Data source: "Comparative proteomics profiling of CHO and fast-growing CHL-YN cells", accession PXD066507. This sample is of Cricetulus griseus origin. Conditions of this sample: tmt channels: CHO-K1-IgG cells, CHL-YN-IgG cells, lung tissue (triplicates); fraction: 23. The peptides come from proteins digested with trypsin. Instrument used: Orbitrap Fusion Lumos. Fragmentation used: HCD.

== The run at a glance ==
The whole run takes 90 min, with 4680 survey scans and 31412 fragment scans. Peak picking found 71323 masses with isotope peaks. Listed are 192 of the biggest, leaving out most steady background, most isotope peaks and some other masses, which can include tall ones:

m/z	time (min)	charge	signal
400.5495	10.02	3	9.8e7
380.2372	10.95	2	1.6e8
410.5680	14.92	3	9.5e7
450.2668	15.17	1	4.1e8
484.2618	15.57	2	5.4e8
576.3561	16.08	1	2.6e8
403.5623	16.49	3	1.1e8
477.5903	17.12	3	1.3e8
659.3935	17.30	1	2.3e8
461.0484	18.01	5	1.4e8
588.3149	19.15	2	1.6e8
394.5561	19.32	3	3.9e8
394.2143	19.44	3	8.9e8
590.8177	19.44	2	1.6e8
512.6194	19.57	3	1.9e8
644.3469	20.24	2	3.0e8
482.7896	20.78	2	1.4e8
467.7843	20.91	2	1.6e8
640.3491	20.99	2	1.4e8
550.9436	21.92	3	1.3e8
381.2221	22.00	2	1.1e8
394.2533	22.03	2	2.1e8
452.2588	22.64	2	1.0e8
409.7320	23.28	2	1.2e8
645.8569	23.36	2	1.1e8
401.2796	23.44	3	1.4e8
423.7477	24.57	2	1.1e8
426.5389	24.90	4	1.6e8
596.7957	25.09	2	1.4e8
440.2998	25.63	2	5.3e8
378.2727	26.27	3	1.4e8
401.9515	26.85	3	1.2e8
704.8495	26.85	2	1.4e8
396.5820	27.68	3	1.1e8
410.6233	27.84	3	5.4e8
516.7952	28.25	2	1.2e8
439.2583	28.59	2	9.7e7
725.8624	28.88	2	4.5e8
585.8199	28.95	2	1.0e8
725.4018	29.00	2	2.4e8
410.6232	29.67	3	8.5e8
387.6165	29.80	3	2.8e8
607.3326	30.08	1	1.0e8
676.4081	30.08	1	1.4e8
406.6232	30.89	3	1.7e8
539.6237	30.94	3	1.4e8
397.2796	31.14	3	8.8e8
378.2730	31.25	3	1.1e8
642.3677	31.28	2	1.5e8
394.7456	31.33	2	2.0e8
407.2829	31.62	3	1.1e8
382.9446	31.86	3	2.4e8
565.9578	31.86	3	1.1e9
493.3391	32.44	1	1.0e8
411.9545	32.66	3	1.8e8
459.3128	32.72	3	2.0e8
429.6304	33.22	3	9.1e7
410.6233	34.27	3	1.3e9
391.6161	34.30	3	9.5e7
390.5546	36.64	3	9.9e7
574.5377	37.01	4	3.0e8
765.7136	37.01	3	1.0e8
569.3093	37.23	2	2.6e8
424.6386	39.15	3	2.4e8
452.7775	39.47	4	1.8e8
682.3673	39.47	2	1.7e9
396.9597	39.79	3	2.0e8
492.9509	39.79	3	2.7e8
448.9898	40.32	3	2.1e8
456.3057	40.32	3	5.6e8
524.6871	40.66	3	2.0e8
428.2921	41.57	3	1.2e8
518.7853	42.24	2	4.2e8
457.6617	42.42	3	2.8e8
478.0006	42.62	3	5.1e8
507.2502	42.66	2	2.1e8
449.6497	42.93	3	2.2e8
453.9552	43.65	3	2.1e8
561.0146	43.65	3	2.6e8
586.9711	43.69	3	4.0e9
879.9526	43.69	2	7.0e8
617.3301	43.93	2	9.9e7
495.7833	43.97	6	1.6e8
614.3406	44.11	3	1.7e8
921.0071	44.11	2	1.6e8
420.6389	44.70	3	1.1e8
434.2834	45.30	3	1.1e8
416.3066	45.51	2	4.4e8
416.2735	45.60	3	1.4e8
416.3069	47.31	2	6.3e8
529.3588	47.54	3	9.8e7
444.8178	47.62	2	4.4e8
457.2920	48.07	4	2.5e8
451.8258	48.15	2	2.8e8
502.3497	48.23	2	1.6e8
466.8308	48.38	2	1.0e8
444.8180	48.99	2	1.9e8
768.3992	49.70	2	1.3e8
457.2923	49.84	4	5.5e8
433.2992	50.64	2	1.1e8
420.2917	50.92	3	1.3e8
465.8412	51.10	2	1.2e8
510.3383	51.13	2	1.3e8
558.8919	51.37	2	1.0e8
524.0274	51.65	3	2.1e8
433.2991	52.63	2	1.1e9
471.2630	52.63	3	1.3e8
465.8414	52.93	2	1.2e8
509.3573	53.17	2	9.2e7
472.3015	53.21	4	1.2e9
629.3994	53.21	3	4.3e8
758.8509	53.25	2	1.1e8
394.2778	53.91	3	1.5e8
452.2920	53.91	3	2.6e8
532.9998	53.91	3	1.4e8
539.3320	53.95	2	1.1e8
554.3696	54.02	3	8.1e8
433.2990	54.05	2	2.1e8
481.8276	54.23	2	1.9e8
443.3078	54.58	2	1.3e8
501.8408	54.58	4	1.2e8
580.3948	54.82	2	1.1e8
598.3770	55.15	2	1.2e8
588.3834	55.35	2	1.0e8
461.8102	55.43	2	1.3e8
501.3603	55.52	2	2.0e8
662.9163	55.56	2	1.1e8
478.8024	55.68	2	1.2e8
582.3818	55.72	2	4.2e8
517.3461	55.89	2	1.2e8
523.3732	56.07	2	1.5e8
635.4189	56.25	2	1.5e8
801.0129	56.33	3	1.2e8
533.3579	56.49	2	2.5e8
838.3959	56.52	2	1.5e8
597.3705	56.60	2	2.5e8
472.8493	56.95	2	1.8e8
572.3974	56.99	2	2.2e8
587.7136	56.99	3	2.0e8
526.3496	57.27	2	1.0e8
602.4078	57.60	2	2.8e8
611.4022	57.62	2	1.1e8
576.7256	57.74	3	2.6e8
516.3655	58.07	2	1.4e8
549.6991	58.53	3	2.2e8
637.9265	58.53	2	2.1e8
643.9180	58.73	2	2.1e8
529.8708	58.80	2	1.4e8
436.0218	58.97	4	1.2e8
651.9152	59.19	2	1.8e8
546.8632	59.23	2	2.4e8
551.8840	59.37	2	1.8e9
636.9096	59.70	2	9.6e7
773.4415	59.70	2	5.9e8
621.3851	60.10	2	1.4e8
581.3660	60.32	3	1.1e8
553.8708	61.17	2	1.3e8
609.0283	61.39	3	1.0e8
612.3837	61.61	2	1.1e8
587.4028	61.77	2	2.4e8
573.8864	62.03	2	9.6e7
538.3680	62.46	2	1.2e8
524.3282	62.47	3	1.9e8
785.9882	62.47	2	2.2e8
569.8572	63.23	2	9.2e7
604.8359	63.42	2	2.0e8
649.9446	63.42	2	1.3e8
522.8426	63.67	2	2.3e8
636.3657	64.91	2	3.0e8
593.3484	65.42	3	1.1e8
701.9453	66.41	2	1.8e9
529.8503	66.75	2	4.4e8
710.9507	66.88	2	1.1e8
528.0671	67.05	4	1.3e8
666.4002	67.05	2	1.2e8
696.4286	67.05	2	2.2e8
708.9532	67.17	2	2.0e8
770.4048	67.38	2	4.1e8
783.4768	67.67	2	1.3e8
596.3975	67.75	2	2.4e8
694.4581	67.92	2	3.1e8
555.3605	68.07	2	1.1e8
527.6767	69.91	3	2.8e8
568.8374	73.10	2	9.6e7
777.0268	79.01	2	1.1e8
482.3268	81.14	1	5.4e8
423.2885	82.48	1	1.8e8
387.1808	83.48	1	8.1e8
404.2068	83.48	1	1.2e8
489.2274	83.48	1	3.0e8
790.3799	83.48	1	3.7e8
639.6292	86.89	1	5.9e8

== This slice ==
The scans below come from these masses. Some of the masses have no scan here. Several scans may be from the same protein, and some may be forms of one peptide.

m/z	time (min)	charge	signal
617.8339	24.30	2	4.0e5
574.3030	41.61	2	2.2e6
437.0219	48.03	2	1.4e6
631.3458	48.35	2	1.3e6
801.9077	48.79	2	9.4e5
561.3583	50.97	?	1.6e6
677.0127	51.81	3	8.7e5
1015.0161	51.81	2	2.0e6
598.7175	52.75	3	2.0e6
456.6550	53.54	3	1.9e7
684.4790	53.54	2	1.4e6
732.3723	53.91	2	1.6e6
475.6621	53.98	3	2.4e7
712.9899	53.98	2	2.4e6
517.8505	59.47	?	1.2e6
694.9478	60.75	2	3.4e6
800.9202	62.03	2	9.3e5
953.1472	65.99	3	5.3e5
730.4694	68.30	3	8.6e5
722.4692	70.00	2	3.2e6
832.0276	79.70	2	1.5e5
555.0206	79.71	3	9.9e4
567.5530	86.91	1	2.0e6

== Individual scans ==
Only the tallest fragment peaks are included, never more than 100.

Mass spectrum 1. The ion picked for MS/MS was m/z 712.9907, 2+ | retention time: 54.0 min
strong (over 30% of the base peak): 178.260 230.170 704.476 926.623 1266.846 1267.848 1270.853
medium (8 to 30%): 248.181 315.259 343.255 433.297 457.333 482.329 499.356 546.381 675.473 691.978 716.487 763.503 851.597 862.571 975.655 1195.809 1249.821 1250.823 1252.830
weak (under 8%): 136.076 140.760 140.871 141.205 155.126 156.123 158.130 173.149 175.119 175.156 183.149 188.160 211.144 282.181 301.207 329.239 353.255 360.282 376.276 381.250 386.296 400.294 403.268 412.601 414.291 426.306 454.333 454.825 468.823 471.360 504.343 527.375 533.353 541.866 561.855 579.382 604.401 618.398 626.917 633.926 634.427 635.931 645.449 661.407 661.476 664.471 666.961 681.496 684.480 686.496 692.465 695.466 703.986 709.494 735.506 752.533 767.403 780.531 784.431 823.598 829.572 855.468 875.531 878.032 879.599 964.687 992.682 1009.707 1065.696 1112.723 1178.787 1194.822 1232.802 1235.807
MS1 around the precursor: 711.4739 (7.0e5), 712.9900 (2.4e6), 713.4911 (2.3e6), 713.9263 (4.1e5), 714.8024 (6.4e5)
Fragment matches: y2 433.297, y3 546.381, y4 645.449, y5 716.487, y6 829.572, y7 926.623, y8++ 541.866, b1 343.255, b2 499.356, b4 709.494, b5 780.531, b6 879.599, b7 992.682, b8++ 675.473, y8-NH3 1065.696, y8-NH3++ 533.353, b2-NH3 482.329, b3-NH3 579.382, b4-NH3 692.465, b5-NH3 763.503, b6-NH3 862.571, b7-NH3 975.655, b8-NH3++ 666.961, a1 315.259, a2 471.360, a4 681.496, a5 752.533, a6 851.597, a7 964.687, parent-H2O++ 703.986, parent-NH3++ 704.476, int PIA 282.181, int PIAV 381.250, cleaved tag 230.170
Peptide matches:
* (tmt)-LRPIAVIK(tmt)G - secure, 99%
Protein: RNA-splicing ligase RtcB homolog (Rtcb, A0A061IPK2)

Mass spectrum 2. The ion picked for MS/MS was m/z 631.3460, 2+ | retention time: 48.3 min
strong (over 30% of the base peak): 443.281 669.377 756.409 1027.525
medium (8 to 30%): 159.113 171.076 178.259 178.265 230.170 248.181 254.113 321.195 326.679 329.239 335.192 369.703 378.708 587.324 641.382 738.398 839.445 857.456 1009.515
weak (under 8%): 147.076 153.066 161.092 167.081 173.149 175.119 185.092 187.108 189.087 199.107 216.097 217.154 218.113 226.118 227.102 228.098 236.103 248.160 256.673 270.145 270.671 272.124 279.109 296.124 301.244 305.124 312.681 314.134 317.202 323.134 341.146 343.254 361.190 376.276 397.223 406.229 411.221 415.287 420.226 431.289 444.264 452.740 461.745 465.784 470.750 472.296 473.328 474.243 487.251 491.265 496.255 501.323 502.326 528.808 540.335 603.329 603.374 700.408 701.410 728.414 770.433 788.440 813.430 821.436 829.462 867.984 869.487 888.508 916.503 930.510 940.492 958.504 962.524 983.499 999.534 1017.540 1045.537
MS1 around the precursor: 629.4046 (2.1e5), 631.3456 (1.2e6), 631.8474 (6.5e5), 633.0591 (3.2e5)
Fragment matches: y2 217.154, b1 329.239, b2 443.281, b3 540.335, b4 669.377, b5 756.409, b6 857.456, b7 958.504, b8 1045.537, b5-H2O 738.398, b6-H2O 839.445, b7-H2O 940.492, b8-H2O 1027.525, a1 301.244, a2 415.287, a4 641.382, a5 728.414, a6 829.462, a7 930.510, a8 1017.540, int SV-CO 159.113, int ST-CO 161.092, int ST-H2O 171.076, int SV 187.108, int ST 189.087, int PE-CO 199.107, int PE 227.102, int PES-H2O 296.124, int PES 314.134, int NPE-H2O 323.134, int NPE 341.146, cleaved tag 230.170
Peptide matches:
* (tmt)-VNPESTTSVV - secure, 99%
Protein: Exocyst complex component 8 (Exoc8, A0A9J7FLH5)

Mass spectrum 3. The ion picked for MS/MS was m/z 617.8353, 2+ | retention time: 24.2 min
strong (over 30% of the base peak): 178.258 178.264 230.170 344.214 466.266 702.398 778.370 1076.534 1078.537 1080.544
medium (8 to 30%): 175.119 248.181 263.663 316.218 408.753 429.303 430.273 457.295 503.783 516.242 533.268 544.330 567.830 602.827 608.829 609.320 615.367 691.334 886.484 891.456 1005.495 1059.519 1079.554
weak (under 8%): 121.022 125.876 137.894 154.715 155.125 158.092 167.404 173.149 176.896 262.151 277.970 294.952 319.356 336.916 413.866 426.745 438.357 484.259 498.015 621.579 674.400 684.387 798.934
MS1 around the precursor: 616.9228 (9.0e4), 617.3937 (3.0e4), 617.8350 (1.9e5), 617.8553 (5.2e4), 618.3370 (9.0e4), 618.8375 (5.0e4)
Fragment matches: y1 175.119, y2 262.151, y5 533.268, y7 691.334, y8 778.370, y9 891.456, b1 344.214, b2 457.295, b3 544.330, b4 615.367, b5 702.398, b7 886.484, y1-NH3 158.092, y5-NH3 516.242, b5-H2O 684.387, a1 316.218, a2 429.303, a5 674.400, parent-H2O++ 608.829, parent-NH3++ 609.320, cleaved tag 230.170
Peptide matches:
* (tmt)-NISASPSSSR - secure, 99%
Protein: E3 ubiquitin-protein ligase RNF168 (Rnf168, A0A9J7FWV1)

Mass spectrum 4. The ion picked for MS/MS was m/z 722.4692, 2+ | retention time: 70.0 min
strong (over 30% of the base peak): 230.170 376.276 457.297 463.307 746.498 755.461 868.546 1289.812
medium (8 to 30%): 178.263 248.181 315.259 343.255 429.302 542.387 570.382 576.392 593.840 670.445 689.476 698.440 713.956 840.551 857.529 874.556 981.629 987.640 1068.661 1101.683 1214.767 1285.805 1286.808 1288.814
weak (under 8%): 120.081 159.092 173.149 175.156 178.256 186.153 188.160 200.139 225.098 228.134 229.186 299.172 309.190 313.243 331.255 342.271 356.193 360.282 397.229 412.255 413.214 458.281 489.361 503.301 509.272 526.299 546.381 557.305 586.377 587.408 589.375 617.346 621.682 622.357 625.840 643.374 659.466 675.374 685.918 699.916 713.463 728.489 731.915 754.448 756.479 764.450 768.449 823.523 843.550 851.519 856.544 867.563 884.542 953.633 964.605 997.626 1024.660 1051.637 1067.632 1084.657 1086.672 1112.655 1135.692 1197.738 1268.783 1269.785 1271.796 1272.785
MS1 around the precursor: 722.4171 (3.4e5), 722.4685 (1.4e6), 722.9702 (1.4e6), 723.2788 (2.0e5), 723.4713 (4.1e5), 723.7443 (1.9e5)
Fragment matches: y1 376.276, y2 463.307, y3 576.392, y4 689.476, y5 746.498, y6 874.556, y7 987.640, y8 1101.683, b1 343.255, b2 457.297, b3 570.382, b4 698.440, b5 755.461, b6 868.546, b7 981.629, b8 1068.661, y5-H2O 728.489, y6-H2O 856.544, y6-NH3 857.529, y8-NH3 1084.657, b6-NH3 851.519, b7-NH3 964.605, b8-NH3 1051.637, a1 315.259, a2 429.302, a3 542.387, a4 670.445, a6 840.551, a7 953.633, parent-H2O++ 713.463, parent-NH3++ 713.956, int NL-CO 200.139, int NL 228.134, int LQG 299.172, int NLQ 356.193, int LQGL 412.255, int NLQG 413.214, cleaved tag 230.170
Peptide matches:
* (tmt)-LNLQGLLSK(tmt) - secure, 99%
Protein: Tetratricopeptide repeat protein 27 (Ttc27, A0A9J7GCC2)

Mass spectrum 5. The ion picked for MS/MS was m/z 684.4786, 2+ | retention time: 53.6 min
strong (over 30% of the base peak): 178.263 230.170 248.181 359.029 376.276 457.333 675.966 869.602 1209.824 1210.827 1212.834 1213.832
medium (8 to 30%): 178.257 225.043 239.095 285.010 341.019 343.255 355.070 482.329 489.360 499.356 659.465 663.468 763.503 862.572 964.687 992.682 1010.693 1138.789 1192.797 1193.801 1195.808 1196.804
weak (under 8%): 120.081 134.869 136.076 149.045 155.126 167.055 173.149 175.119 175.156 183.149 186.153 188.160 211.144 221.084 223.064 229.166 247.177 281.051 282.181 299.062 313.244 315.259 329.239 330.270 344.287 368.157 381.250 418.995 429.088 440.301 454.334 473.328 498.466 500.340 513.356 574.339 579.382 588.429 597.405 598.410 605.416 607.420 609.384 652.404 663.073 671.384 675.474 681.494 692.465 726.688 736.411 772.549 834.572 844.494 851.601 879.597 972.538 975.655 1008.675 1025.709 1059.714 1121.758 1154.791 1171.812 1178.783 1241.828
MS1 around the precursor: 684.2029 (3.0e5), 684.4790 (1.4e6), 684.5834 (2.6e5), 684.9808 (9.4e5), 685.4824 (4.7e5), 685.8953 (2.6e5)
Relative to scan 1, the neutral mass is about 57.02 Da lighter. Shared peaks include scan 1's b1, b2, b6 and b7. Shifted by that mass: that scan's y2 to 376.276 (y1 here), y3 to 489.360 (y2 here), y4 to 588.429 (y3 here), y5 to 659.465 (y4 here), y6 to 772.549 (y5 here).
Fragment matches: y1 376.276, y2 489.360, y3 588.429, y4 659.465, y5 772.549, y6 869.602, y7 1025.709, y7++ 513.356, b1 343.255, b2 499.356, b6 879.597, b6++ 440.301, b7 992.682, y7-NH3 1008.675, b2-NH3 482.329, b3-NH3 579.382, b4-NH3 692.465, b5-NH3 763.503, b6-NH3 862.572, b7-NH3 975.655, a1 315.259, a6 851.601, a7 964.687, parent-H2O++ 675.474, parent-NH3++ 675.966, int PIA 282.181, int PIAV 381.250, cleaved tag 230.170
Peptide matches:
* (tmt)-LRPIAVIK(tmt) - secure, 99%
Protein: RNA-splicing ligase RtcB homolog (Rtcb, A0A061IPK2)

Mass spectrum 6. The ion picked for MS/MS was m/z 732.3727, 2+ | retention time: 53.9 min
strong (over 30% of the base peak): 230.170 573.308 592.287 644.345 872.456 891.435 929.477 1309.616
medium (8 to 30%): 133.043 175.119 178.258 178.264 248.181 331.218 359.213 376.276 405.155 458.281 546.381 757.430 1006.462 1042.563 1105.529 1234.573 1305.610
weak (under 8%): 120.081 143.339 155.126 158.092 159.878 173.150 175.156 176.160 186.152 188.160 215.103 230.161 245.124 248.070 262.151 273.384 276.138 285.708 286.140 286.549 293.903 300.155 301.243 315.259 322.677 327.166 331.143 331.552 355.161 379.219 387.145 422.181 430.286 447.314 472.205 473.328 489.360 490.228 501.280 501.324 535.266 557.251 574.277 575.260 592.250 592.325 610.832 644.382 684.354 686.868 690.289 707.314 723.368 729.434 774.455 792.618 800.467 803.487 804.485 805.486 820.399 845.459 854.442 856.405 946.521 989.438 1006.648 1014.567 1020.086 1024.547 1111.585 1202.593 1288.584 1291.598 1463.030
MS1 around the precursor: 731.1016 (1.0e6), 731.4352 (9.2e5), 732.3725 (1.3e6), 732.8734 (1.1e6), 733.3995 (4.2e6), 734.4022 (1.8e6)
Fragment matches: y1 175.119, y2 262.151, y3 422.181, y4 535.266, y5 592.287, y6 707.314, y7 820.399, y8 891.435, y9 1006.462, y10 1105.529, b1 359.213, b2 458.281, b3 573.308, b4 644.345, b5 757.430, b6 872.456, b7 929.477, b8 1042.563, b9 1202.593, y1-NH3 158.092, y2-NH3 245.124, y3-NH3 405.155, y5-H2O 574.277, y5-NH3 575.260, y6-NH3 690.289, y9-NH3 989.438, b6-H2O 854.442, b8-H2O 1024.547, a1 331.218, a2 430.286, a5 729.434, a8 1014.567, parent-H2O++ 723.368, int VD 215.103, int C(cam)S 248.070, int VDA 286.140, int DAL 300.155, int GLC(cam) 331.143, imm. C(cam) 133.043, cleaved tag 230.170
Peptide matches:
* (tmt)-EVDALDGLC(cam)SR - secure, 99%
Protein: 5-taurinomethyluridine-[tRNA] synthase subunit MTO1, mitochondrial (Mto1, A0A9J7JFE2)

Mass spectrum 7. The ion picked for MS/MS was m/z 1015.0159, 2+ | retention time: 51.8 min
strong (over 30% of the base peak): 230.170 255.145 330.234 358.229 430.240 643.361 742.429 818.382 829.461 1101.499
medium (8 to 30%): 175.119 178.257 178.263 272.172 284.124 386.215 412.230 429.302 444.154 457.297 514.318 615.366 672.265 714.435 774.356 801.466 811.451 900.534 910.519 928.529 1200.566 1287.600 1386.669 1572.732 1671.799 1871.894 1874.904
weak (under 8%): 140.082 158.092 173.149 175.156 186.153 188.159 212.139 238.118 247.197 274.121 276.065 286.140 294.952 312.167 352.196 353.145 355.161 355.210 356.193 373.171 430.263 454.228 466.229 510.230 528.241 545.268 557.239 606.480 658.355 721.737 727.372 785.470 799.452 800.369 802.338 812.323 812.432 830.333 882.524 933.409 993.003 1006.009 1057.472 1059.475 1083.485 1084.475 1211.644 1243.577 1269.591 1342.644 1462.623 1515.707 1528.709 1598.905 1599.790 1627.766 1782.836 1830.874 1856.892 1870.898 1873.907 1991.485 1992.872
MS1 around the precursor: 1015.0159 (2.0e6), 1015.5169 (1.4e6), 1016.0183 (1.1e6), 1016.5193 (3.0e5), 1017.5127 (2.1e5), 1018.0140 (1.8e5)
Fragment matches: y1 175.119, y2 272.172, y4 430.240, y5 545.268, y6 658.355, y7 818.382, y8 933.409, y10 1101.499, y11 1200.566, y12 1287.600, y13 1386.669, y14 1515.707, y15 1572.732, y16 1671.799, b1 358.229, b2 457.297, b3 514.318, b4 643.361, b5 742.429, b6 829.461, b7 928.529, b10 1211.644, b13 1599.790, y1-NH3 158.092, y2-NH3 255.145, y3-H2O 355.210, y3-NH3 356.193, y4-H2O 412.230, y5-NH3 528.241, y7-H2O 800.369, y10-H2O 1083.485, y10-NH3 1084.475, y12-H2O 1269.591, b6-H2O 811.451, b6-NH3 812.432, b7-H2O 910.519, a1 330.234, a2 429.302, a4 615.366, a5 714.435, a6 801.466, a7 900.534, parent-H2O++ 1006.009, int C(cam)L 274.121, int DC(cam) 276.065, int PAD 284.124, int VGE 286.140, int GEVS 373.171, int PADC(cam) 444.154, int PADC(cam)L 557.239, int PADC(cam)LD 672.265, cleaved tag 230.170
Peptide matches:
* (tmt)-QVGEVSVPADC(cam)LDGTPR - secure, 99%
Protein: Rho guanine nucleotide exchange factor 12 (H671_4g13247, A0A061I7K2)

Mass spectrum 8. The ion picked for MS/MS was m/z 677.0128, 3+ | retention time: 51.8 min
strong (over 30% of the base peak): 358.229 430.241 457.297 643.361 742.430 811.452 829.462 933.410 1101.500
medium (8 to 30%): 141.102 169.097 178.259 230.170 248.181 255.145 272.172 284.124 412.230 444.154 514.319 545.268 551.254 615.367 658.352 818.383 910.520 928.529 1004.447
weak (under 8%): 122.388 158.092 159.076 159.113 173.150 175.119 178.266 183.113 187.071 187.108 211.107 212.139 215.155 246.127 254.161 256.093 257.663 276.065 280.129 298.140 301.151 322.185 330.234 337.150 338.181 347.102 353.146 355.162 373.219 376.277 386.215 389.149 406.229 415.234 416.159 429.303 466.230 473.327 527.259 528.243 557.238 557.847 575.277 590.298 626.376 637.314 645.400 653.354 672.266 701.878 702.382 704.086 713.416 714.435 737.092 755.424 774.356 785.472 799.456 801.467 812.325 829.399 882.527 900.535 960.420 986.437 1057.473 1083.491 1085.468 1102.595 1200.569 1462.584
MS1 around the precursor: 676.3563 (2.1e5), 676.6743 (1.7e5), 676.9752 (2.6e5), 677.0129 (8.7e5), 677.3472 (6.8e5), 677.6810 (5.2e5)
The same neutral mass as scan 7, at another charge and at about the same time. The peaks in common include scan 7's y2, y4, y5, y6, y7, y8, y10 and y11.
Fragment matches: y1 175.119, y2 272.172, y3 373.219, y4 430.241, y5 545.268, y6 658.352, y7 818.383, y8 933.410, y9 1004.447, y10 1101.500, y10++ 551.254, y11 1200.569, b1 358.229, b2 457.297, b3 514.319, b4 643.361, b5 742.430, b6 829.462, b7 928.529, y1-NH3 158.092, y2-H2O 254.161, y2-NH3 255.145, y4-H2O 412.230, y5-H2O 527.259, y5-NH3 528.243, y9-H2O 986.437, y10-H2O 1083.491, b6-H2O 811.452, b7-H2O 910.520, a1 330.234, a2 429.303, a4 615.367, a5 714.435, a6 801.467, a7 900.535, int PA-CO 141.102, int GT 159.076, int VS-CO 159.113, int PA 169.097, int GE 187.071, int VS 187.108, int DC(cam) 276.065, int PAD 284.124, int ADC(cam) 347.102, int DC(cam)L 389.149, int PADC(cam) 444.154, int PADC(cam)L 557.238, int PADC(cam)LD 672.266, cleaved tag 230.170
Peptide matches:
* (tmt)-QVGEVSVPADC(cam)LDGTPR - secure, 99%
Protein: Rho guanine nucleotide exchange factor 12 (H671_4g13247, A0A061I7K2)

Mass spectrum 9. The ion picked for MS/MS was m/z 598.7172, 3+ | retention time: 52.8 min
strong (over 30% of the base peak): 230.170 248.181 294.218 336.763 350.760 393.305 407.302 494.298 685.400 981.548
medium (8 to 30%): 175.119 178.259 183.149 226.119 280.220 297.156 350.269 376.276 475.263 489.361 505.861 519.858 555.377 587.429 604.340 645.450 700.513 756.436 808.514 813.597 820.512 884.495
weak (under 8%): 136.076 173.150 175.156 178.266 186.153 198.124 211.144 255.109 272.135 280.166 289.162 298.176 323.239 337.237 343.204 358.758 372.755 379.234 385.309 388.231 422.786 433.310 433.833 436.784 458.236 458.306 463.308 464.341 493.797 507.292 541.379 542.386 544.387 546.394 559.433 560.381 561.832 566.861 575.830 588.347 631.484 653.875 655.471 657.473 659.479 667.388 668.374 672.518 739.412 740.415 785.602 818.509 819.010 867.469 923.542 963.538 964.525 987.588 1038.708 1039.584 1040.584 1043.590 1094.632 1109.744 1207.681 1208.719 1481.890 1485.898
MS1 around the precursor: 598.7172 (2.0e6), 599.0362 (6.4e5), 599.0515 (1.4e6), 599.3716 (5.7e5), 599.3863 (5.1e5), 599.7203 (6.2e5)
Fragment matches: y1 175.119, y2 289.162, y3 388.231, y4 475.263, y5 588.347, y6 685.400, y6++ 343.204, y7 756.436, y8 884.495, y9 981.548, y10 1094.632, b1 587.429, b1++ 294.218, b2 700.513, b2++ 350.760, b3 813.597, b3++ 407.302, b5 1038.708, b5++ 519.858, b6 1109.744, b6++ 555.377, y2-NH3 272.135, y4-NH3 458.236, y6-H2O 667.388, y6-NH3 668.374, y7-NH3 739.412, y8-NH3 867.469, y9-H2O 963.538, y9-NH3 964.525, a1 559.433, a2 672.518, a3 785.602, int IP-CO 183.149, int PQ-CO 198.124, int IP 211.144, int PQ 226.119, int PIS-H2O 280.166, int PQA 297.156, int PIS 298.176, int PQAPI 507.292, cleaved tag 230.170
Peptide matches:
* (tmt)-K(tmt)LIPQAPISVNR - secure, 99%
Protein: 5-taurinomethyluridine-[tRNA] synthase subunit MTO1, mitochondrial (Mto1, A0A9J7JFE2)

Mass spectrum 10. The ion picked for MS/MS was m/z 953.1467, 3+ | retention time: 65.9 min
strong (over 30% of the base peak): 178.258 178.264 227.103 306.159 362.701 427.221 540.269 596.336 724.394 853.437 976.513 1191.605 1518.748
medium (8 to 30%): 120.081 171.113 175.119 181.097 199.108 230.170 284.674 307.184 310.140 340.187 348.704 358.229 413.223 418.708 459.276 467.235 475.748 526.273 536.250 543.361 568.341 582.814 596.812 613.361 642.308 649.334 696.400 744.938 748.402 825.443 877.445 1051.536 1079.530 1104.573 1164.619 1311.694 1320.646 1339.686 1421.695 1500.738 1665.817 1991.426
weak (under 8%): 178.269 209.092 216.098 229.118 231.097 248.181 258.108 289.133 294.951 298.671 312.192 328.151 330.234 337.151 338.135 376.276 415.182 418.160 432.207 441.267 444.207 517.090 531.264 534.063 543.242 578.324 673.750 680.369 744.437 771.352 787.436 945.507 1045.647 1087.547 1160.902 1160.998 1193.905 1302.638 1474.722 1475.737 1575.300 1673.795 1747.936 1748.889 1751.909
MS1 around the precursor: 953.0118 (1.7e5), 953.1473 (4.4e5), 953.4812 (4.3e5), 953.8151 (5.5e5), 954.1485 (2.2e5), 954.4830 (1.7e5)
Fragment matches: y1 175.119, y2 306.159, y4 536.250, y5 649.334, y6 748.402, y7 877.445, y8 976.513, y9 1104.573, y10 1191.605, y11 1320.646, y12 1421.695, y13 1518.748, y14 1665.817, b1 358.229, b2 459.276, b3 596.336, b3++ 298.671, b4 724.394, b4++ 362.701, b5 853.437, b5++ 427.221, b6++ 475.748, b7 1079.530, b7++ 540.269, b8++ 596.812, b9 1339.686, y2-NH3 289.133, y9-NH3 1087.547, y11-H2O 1302.638, y13-H2O 1500.738, b2-H2O 441.267, b3-H2O 578.324, b5-NH3++ 418.708, b6-NH3++ 467.235, b7-H2O++ 531.264, a1 330.234, a3 568.341, a4 696.400, a5 825.443, a7 1051.536, a9 1311.694, int PT-CO 171.113, int PT-H2O 181.097, int PT 199.108, int EP-H2O 209.092, int SQ 216.098, int EP 227.103, int VE 229.118, int TE 231.097, int QE 258.108, int PTE-H2O 310.140, int PTE 328.151, int PEL 340.187, int PTES 415.182, int ESQV 444.207, int PTESQ 543.242, int PTESQV 642.308, imm. F 120.081, cleaved tag 230.170
Peptide matches:
* (tmt)-QTHQEPELFPTESQVEVITEMR - secure, 99%
Protein: Protein prune homolog 2 (LOC100767704, A0A9J7JK96)

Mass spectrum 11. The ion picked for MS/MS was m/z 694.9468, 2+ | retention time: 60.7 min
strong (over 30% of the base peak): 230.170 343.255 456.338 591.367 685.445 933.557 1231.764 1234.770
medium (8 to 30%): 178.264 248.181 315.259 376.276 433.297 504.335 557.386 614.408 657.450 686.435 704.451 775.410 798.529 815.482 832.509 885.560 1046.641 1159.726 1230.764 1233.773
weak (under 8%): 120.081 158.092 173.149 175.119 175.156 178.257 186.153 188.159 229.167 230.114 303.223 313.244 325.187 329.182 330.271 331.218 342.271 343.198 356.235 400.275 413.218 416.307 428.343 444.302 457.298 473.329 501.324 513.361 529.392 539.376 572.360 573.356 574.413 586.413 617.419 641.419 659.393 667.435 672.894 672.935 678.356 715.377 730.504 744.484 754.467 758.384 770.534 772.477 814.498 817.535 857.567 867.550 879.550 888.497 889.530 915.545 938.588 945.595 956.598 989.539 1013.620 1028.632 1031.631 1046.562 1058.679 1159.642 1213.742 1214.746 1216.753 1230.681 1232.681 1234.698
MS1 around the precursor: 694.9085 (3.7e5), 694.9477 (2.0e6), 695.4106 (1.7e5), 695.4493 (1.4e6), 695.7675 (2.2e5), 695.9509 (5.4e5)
Fragment matches: y1 376.276, y2 433.297, y3 504.335, y4 591.367, y5 704.451, y6 832.509, y7 933.557, y8 1046.641, b1 343.255, b2 456.338, b3 557.386, b4 685.445, b5 798.529, b6 885.560, b7 956.598, b8 1013.620, y4-H2O 573.356, y6-H2O 814.498, y6-NH3 815.482, y7-H2O 915.545, y8-H2O 1028.632, b3-H2O 539.376, b4-H2O 667.435, b6-H2O 867.550, b7-H2O 938.588, a1 315.259, a2 428.343, a3 529.392, a4 657.450, a5 770.534, a6 857.567, parent-NH3++ 686.435, int TQ 230.114, int LTQ-H2O 325.187, int QLS 329.182, int LTQ 343.198, cleaved tag 230.170
Peptide matches:
* (tmt)-LLTQLSAGK(tmt) - secure, 99%
Protein: Trafficking protein particle complex subunit 6B (I79_023989, G3IJF4)
Another precursor seems to contribute: (tmt)-LGTLPPAFSTR, charge 2, m/z 694.91; its peaks: y1 175.119, b2 400.275, b3 501.324, b4 614.408, y6 678.356, y7 775.410, b7 879.550, y8 888.497, y9 989.539, y10 1046.562

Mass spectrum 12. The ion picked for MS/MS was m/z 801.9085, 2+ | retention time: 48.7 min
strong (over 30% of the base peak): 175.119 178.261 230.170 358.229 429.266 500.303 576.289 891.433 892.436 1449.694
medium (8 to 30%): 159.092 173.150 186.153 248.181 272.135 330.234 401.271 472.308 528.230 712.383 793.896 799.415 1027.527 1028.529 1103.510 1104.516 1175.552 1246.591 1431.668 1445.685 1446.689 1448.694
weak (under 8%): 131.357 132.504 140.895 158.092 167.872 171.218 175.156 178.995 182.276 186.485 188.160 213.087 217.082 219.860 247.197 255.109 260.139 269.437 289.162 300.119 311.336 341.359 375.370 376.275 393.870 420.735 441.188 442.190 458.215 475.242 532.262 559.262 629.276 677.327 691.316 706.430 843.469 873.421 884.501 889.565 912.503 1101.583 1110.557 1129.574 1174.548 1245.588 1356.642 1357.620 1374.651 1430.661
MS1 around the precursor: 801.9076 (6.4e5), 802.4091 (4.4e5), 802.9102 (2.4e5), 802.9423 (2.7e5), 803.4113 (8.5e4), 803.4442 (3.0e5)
Fragment matches: y1 175.119, y2 289.162, y3 475.242, y4 576.289, y5 691.316, y7 891.433, y9 1103.510, y10 1174.548, y11 1245.588, b1 358.229, b2 429.266, b3 500.303, b5 712.383, b6 799.415, b7 912.503, b8 1027.527, y1-NH3 158.092, y2-NH3 272.135, y3-NH3 458.215, y4-NH3 559.262, y7-H2O 873.421, b9-H2O 1110.557, a1 330.234, a2 401.271, a3 472.308, a7 884.501, int PD 213.087, int DT 217.082, int PDS 300.119, int PDSLD 528.230, int PDSLDT 629.276, imm. W 159.092, cleaved tag 230.170
Peptide matches:
* (tmt)-QAAPDSLDTWNR - secure, 99%
Protein: Protein prune homolog 2 (LOC100767704, A0A9J7JK96)

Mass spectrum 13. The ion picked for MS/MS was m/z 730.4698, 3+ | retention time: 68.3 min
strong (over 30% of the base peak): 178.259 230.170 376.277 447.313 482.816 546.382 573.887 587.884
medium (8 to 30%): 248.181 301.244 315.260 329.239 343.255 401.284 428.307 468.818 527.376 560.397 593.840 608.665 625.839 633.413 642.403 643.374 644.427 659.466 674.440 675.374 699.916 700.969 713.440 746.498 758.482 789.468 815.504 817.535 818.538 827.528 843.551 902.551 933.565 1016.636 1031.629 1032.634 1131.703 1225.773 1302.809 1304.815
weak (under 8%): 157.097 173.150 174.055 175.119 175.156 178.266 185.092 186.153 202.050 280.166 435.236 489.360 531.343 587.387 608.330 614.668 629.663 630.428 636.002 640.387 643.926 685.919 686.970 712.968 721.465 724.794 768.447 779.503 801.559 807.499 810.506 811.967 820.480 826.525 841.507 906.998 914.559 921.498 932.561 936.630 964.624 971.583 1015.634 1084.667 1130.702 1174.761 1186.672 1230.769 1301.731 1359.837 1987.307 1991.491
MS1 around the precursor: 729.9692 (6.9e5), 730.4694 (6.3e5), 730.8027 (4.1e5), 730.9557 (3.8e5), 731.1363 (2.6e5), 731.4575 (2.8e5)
Fragment matches: y1 376.277, y2 447.313, y3 560.397, y4 674.440, y5 789.468, y6 902.551, y7 1015.634, y9 1225.773, b1 343.255, b3 801.559, b3++ 401.284, b4 964.624, b4++ 482.816, b5++ 531.343, b6 1174.761, b6++ 587.884, b7++ 644.427, b8++ 700.969, b9++ 758.482, b10++ 815.504, y10-H2O++ 685.919, a1 315.260, a4 936.630, parent-NH3+++ 724.794, cleaved tag 230.170
Peptide matches:
* (tmt)-LTK(tmt)YPLLLDNIAK(tmt) - secure, 99%
Protein: Rho guanine nucleotide exchange factor 12 (H671_4g13247, A0A061I7K2)
Another precursor seems to contribute: (tmt)-VVVDALSGLK(tmt), charge 2, m/z 729.97; its peaks: b2 428.307, y2 489.360, b3 527.376, y3 546.382, y4 633.413, b4 642.403, b5 713.440, y5 746.498, y6 817.535, b6 826.525, y7 932.561, y8 1031.629, y9 1130.702

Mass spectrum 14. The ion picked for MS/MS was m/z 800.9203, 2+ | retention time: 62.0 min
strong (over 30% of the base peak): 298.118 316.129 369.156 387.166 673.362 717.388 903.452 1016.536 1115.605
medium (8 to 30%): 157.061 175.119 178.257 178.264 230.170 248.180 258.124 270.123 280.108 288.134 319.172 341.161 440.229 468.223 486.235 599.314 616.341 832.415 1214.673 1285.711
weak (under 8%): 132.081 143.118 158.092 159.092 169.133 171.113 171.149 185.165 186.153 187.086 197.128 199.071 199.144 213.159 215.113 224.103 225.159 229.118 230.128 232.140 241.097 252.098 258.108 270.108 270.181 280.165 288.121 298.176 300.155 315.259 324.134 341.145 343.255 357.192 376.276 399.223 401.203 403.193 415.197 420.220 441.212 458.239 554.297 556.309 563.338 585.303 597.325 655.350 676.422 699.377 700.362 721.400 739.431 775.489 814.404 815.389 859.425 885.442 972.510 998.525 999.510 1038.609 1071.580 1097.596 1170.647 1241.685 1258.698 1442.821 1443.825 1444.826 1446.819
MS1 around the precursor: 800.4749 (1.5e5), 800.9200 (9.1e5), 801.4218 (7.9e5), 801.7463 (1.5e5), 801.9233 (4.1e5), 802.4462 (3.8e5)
Fragment matches: y1 175.119, y2 232.140, y3 319.172, y4 420.220, y6 616.341, y7 717.388, y8 832.415, y9 903.452, y10 1016.536, y11 1115.605, y12 1214.673, y13 1285.711, b2 316.129, b3 387.166, b4 486.235, b5 585.303, y1-NH3 158.092, y2-NH3 215.113, y4-NH3 403.193, y6-NH3 599.314, y7-H2O 699.377, y7-NH3 700.362, y8-H2O 814.404, y8-NH3 815.389, y9-H2O 885.442, y10-H2O 998.525, y10-NH3 999.510, y11-H2O 1097.596, b2-H2O 298.118, b3-H2O 369.156, b4-H2O 468.223, a2 288.134, a4 458.239, int AV-CO 143.118, int PV-CO 169.133, int AV 171.113, int VV-CO 171.149, int VL-CO 185.165, int PV 197.128, int VV 199.144, int VL 213.159, int WA-CO 230.128, int WA 258.124, int ADT-H2O 270.108, int AVV 270.181, int TPV-H2O 280.165, int ADT 288.121, int TPV 298.176, int LAD 300.155, int WAV 357.192, int VLAD 399.223, int LADT 401.203, imm. W 159.092
Peptide matches:
* EWAVVLADTPVTSGR - secure, 99%
Protein: SPRY domain-containing protein 4 (Spryd4, G3HRN5)

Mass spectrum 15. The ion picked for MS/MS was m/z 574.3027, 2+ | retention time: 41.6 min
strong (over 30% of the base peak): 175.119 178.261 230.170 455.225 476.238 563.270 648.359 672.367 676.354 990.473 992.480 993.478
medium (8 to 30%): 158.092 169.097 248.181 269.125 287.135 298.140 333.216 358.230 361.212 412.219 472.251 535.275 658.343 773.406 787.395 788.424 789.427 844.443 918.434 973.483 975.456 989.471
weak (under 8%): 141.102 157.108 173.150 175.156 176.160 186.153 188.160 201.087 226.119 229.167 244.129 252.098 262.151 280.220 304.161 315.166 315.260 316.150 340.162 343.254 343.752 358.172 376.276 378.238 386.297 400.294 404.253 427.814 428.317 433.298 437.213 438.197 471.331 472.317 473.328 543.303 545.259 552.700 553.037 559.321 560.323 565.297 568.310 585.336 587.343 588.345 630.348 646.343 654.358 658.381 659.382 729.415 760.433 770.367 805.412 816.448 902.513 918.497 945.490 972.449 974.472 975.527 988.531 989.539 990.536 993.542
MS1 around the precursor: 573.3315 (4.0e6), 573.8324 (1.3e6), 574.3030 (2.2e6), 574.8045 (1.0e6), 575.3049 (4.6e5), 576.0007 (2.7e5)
Fragment matches: y1 175.119, y2 304.161, y4 472.251, y5 585.336, y6 672.367, y7 787.395, b1 361.212, b2 476.238, b3 563.270, b4 676.354, b5 773.406, b6 844.443, b7 973.483, y1-H2O 157.108, y1-NH3 158.092, y2-NH3 287.135, y3-NH3 358.172, y4-NH3 455.225, y5-NH3 568.310, y6-H2O 654.358, y7-NH3 770.367, b3-H2O 545.259, b4-H2O 658.343, a1 333.216, a3 535.275, a4 648.359, a6 816.448, a7 945.490, parent-H2O++ 565.297, int PA-CO 141.102, int PA 169.097, int AE 201.087, int PAE 298.140, int N(deam)SL 316.150, cleaved tag 230.170
Peptide matches:
* (tmt)-MN(deam)SLPAER - secure, 99%
Protein: Glycylpeptide N-tetradecanoyltransferase (Nmt1, A0A8C2MNF6)

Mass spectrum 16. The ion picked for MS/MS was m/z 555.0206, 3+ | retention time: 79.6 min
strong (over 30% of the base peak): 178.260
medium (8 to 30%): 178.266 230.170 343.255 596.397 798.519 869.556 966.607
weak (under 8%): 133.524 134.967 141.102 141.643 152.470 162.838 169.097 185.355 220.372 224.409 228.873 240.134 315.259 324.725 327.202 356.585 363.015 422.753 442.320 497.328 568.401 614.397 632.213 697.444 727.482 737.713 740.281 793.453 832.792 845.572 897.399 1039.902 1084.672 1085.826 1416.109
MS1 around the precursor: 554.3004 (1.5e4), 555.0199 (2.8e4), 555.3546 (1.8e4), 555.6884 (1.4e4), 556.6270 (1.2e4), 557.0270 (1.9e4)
Fragment matches: y5 614.397, y6 727.482, y7 798.519, y8 869.556, y9 966.607, b1 343.255, b3 497.328, b4 596.397, b5 697.444, a1 315.259, a4 568.401, int PAA 240.134, int IVN 327.202, cleaved tag 230.170
Peptide matches:
* (tmt)-IPGVTPAAIVNLLR - secure, 99%
Protein: 5-taurinomethyluridine-[tRNA] synthase subunit MTO1, mitochondrial (Mto1, A0A9J7JFE2)

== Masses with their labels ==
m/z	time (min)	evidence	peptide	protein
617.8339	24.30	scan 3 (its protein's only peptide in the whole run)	(tmt)-NISASPSSSR	Rnf168 (rests on one peptide)
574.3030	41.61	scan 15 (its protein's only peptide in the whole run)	(tmt)-MN(deam)SLPAER	Nmt1 (rests on one peptide)
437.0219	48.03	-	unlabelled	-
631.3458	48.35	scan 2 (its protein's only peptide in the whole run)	(tmt)-VNPESTTSVV	Exoc8 (rests on one peptide)
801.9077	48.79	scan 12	(tmt)-QAAPDSLDTWNR	Protein prune homolog 2 (A0A9J7JK96)
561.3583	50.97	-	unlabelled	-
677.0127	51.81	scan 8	(tmt)-QVGEVSVPADC(cam)LDGTPR	Rho guanine nucleotide exchange factor 12 (A0A061I7K2)
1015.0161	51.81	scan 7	(tmt)-QVGEVSVPADC(cam)LDGTPR	Rho guanine nucleotide exchange factor 12 (A0A061I7K2)
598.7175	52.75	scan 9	(tmt)-K(tmt)LIPQAPISVNR	Mto1
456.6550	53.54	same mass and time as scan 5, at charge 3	(tmt)-LRPIAVIK(tmt)	Rtcb
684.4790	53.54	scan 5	(tmt)-LRPIAVIK(tmt)	Rtcb
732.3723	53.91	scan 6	(tmt)-EVDALDGLC(cam)SR	Mto1
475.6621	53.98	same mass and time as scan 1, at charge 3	(tmt)-LRPIAVIK(tmt)G	Rtcb
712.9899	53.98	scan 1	(tmt)-LRPIAVIK(tmt)G	Rtcb
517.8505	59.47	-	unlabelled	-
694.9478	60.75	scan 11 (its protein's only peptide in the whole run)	(tmt)-LLTQLSAGK(tmt)	Trafficking protein particle complex subunit 6B (G3IJF4) (rests on one peptide)
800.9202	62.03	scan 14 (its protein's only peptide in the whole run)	EWAVVLADTPVTSGR	Spryd4 (rests on one peptide)
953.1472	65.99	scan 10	(tmt)-QTHQEPELFPTESQVEVITEMR	Protein prune homolog 2 (A0A9J7JK96)
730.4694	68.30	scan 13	(tmt)-LTK(tmt)YPLLLDNIAK(tmt)	Rho guanine nucleotide exchange factor 12 (A0A061I7K2)
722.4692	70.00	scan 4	(tmt)-LNLQGLLSK(tmt)	Ttc27
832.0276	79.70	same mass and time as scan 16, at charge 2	(tmt)-IPGVTPAAIVNLLR	Mto1
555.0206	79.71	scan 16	(tmt)-IPGVTPAAIVNLLR	Mto1
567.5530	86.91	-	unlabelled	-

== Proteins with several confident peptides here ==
- Scans 1 and 5: 2 peptides of RNA-splicing ligase RtcB homolog (Rtcb, A0A061IPK2). These scans cover residues 497-505 of its 505 residues.
- Scans 6, 9 and 16: 3 peptides of 5-taurinomethyluridine-[tRNA] synthase subunit MTO1, mitochondrial (Mto1, A0A9J7JFE2). These scans cover residues 113-123, 551-562 and 667-680 of its 698 residues.
- Scans 7, 8 and 13: 2 peptides of Rho guanine nucleotide exchange factor 12 (H671_4g13247, A0A061I7K2). These scans cover residues 689-705 and 937-949 of its 1625 residues.
- Scans 10 and 12: 2 peptides of Protein prune homolog 2 (LOC100767704, A0A9J7JK96). These scans cover residues 1103-1114 and 1568-1589 of its 3083 residues.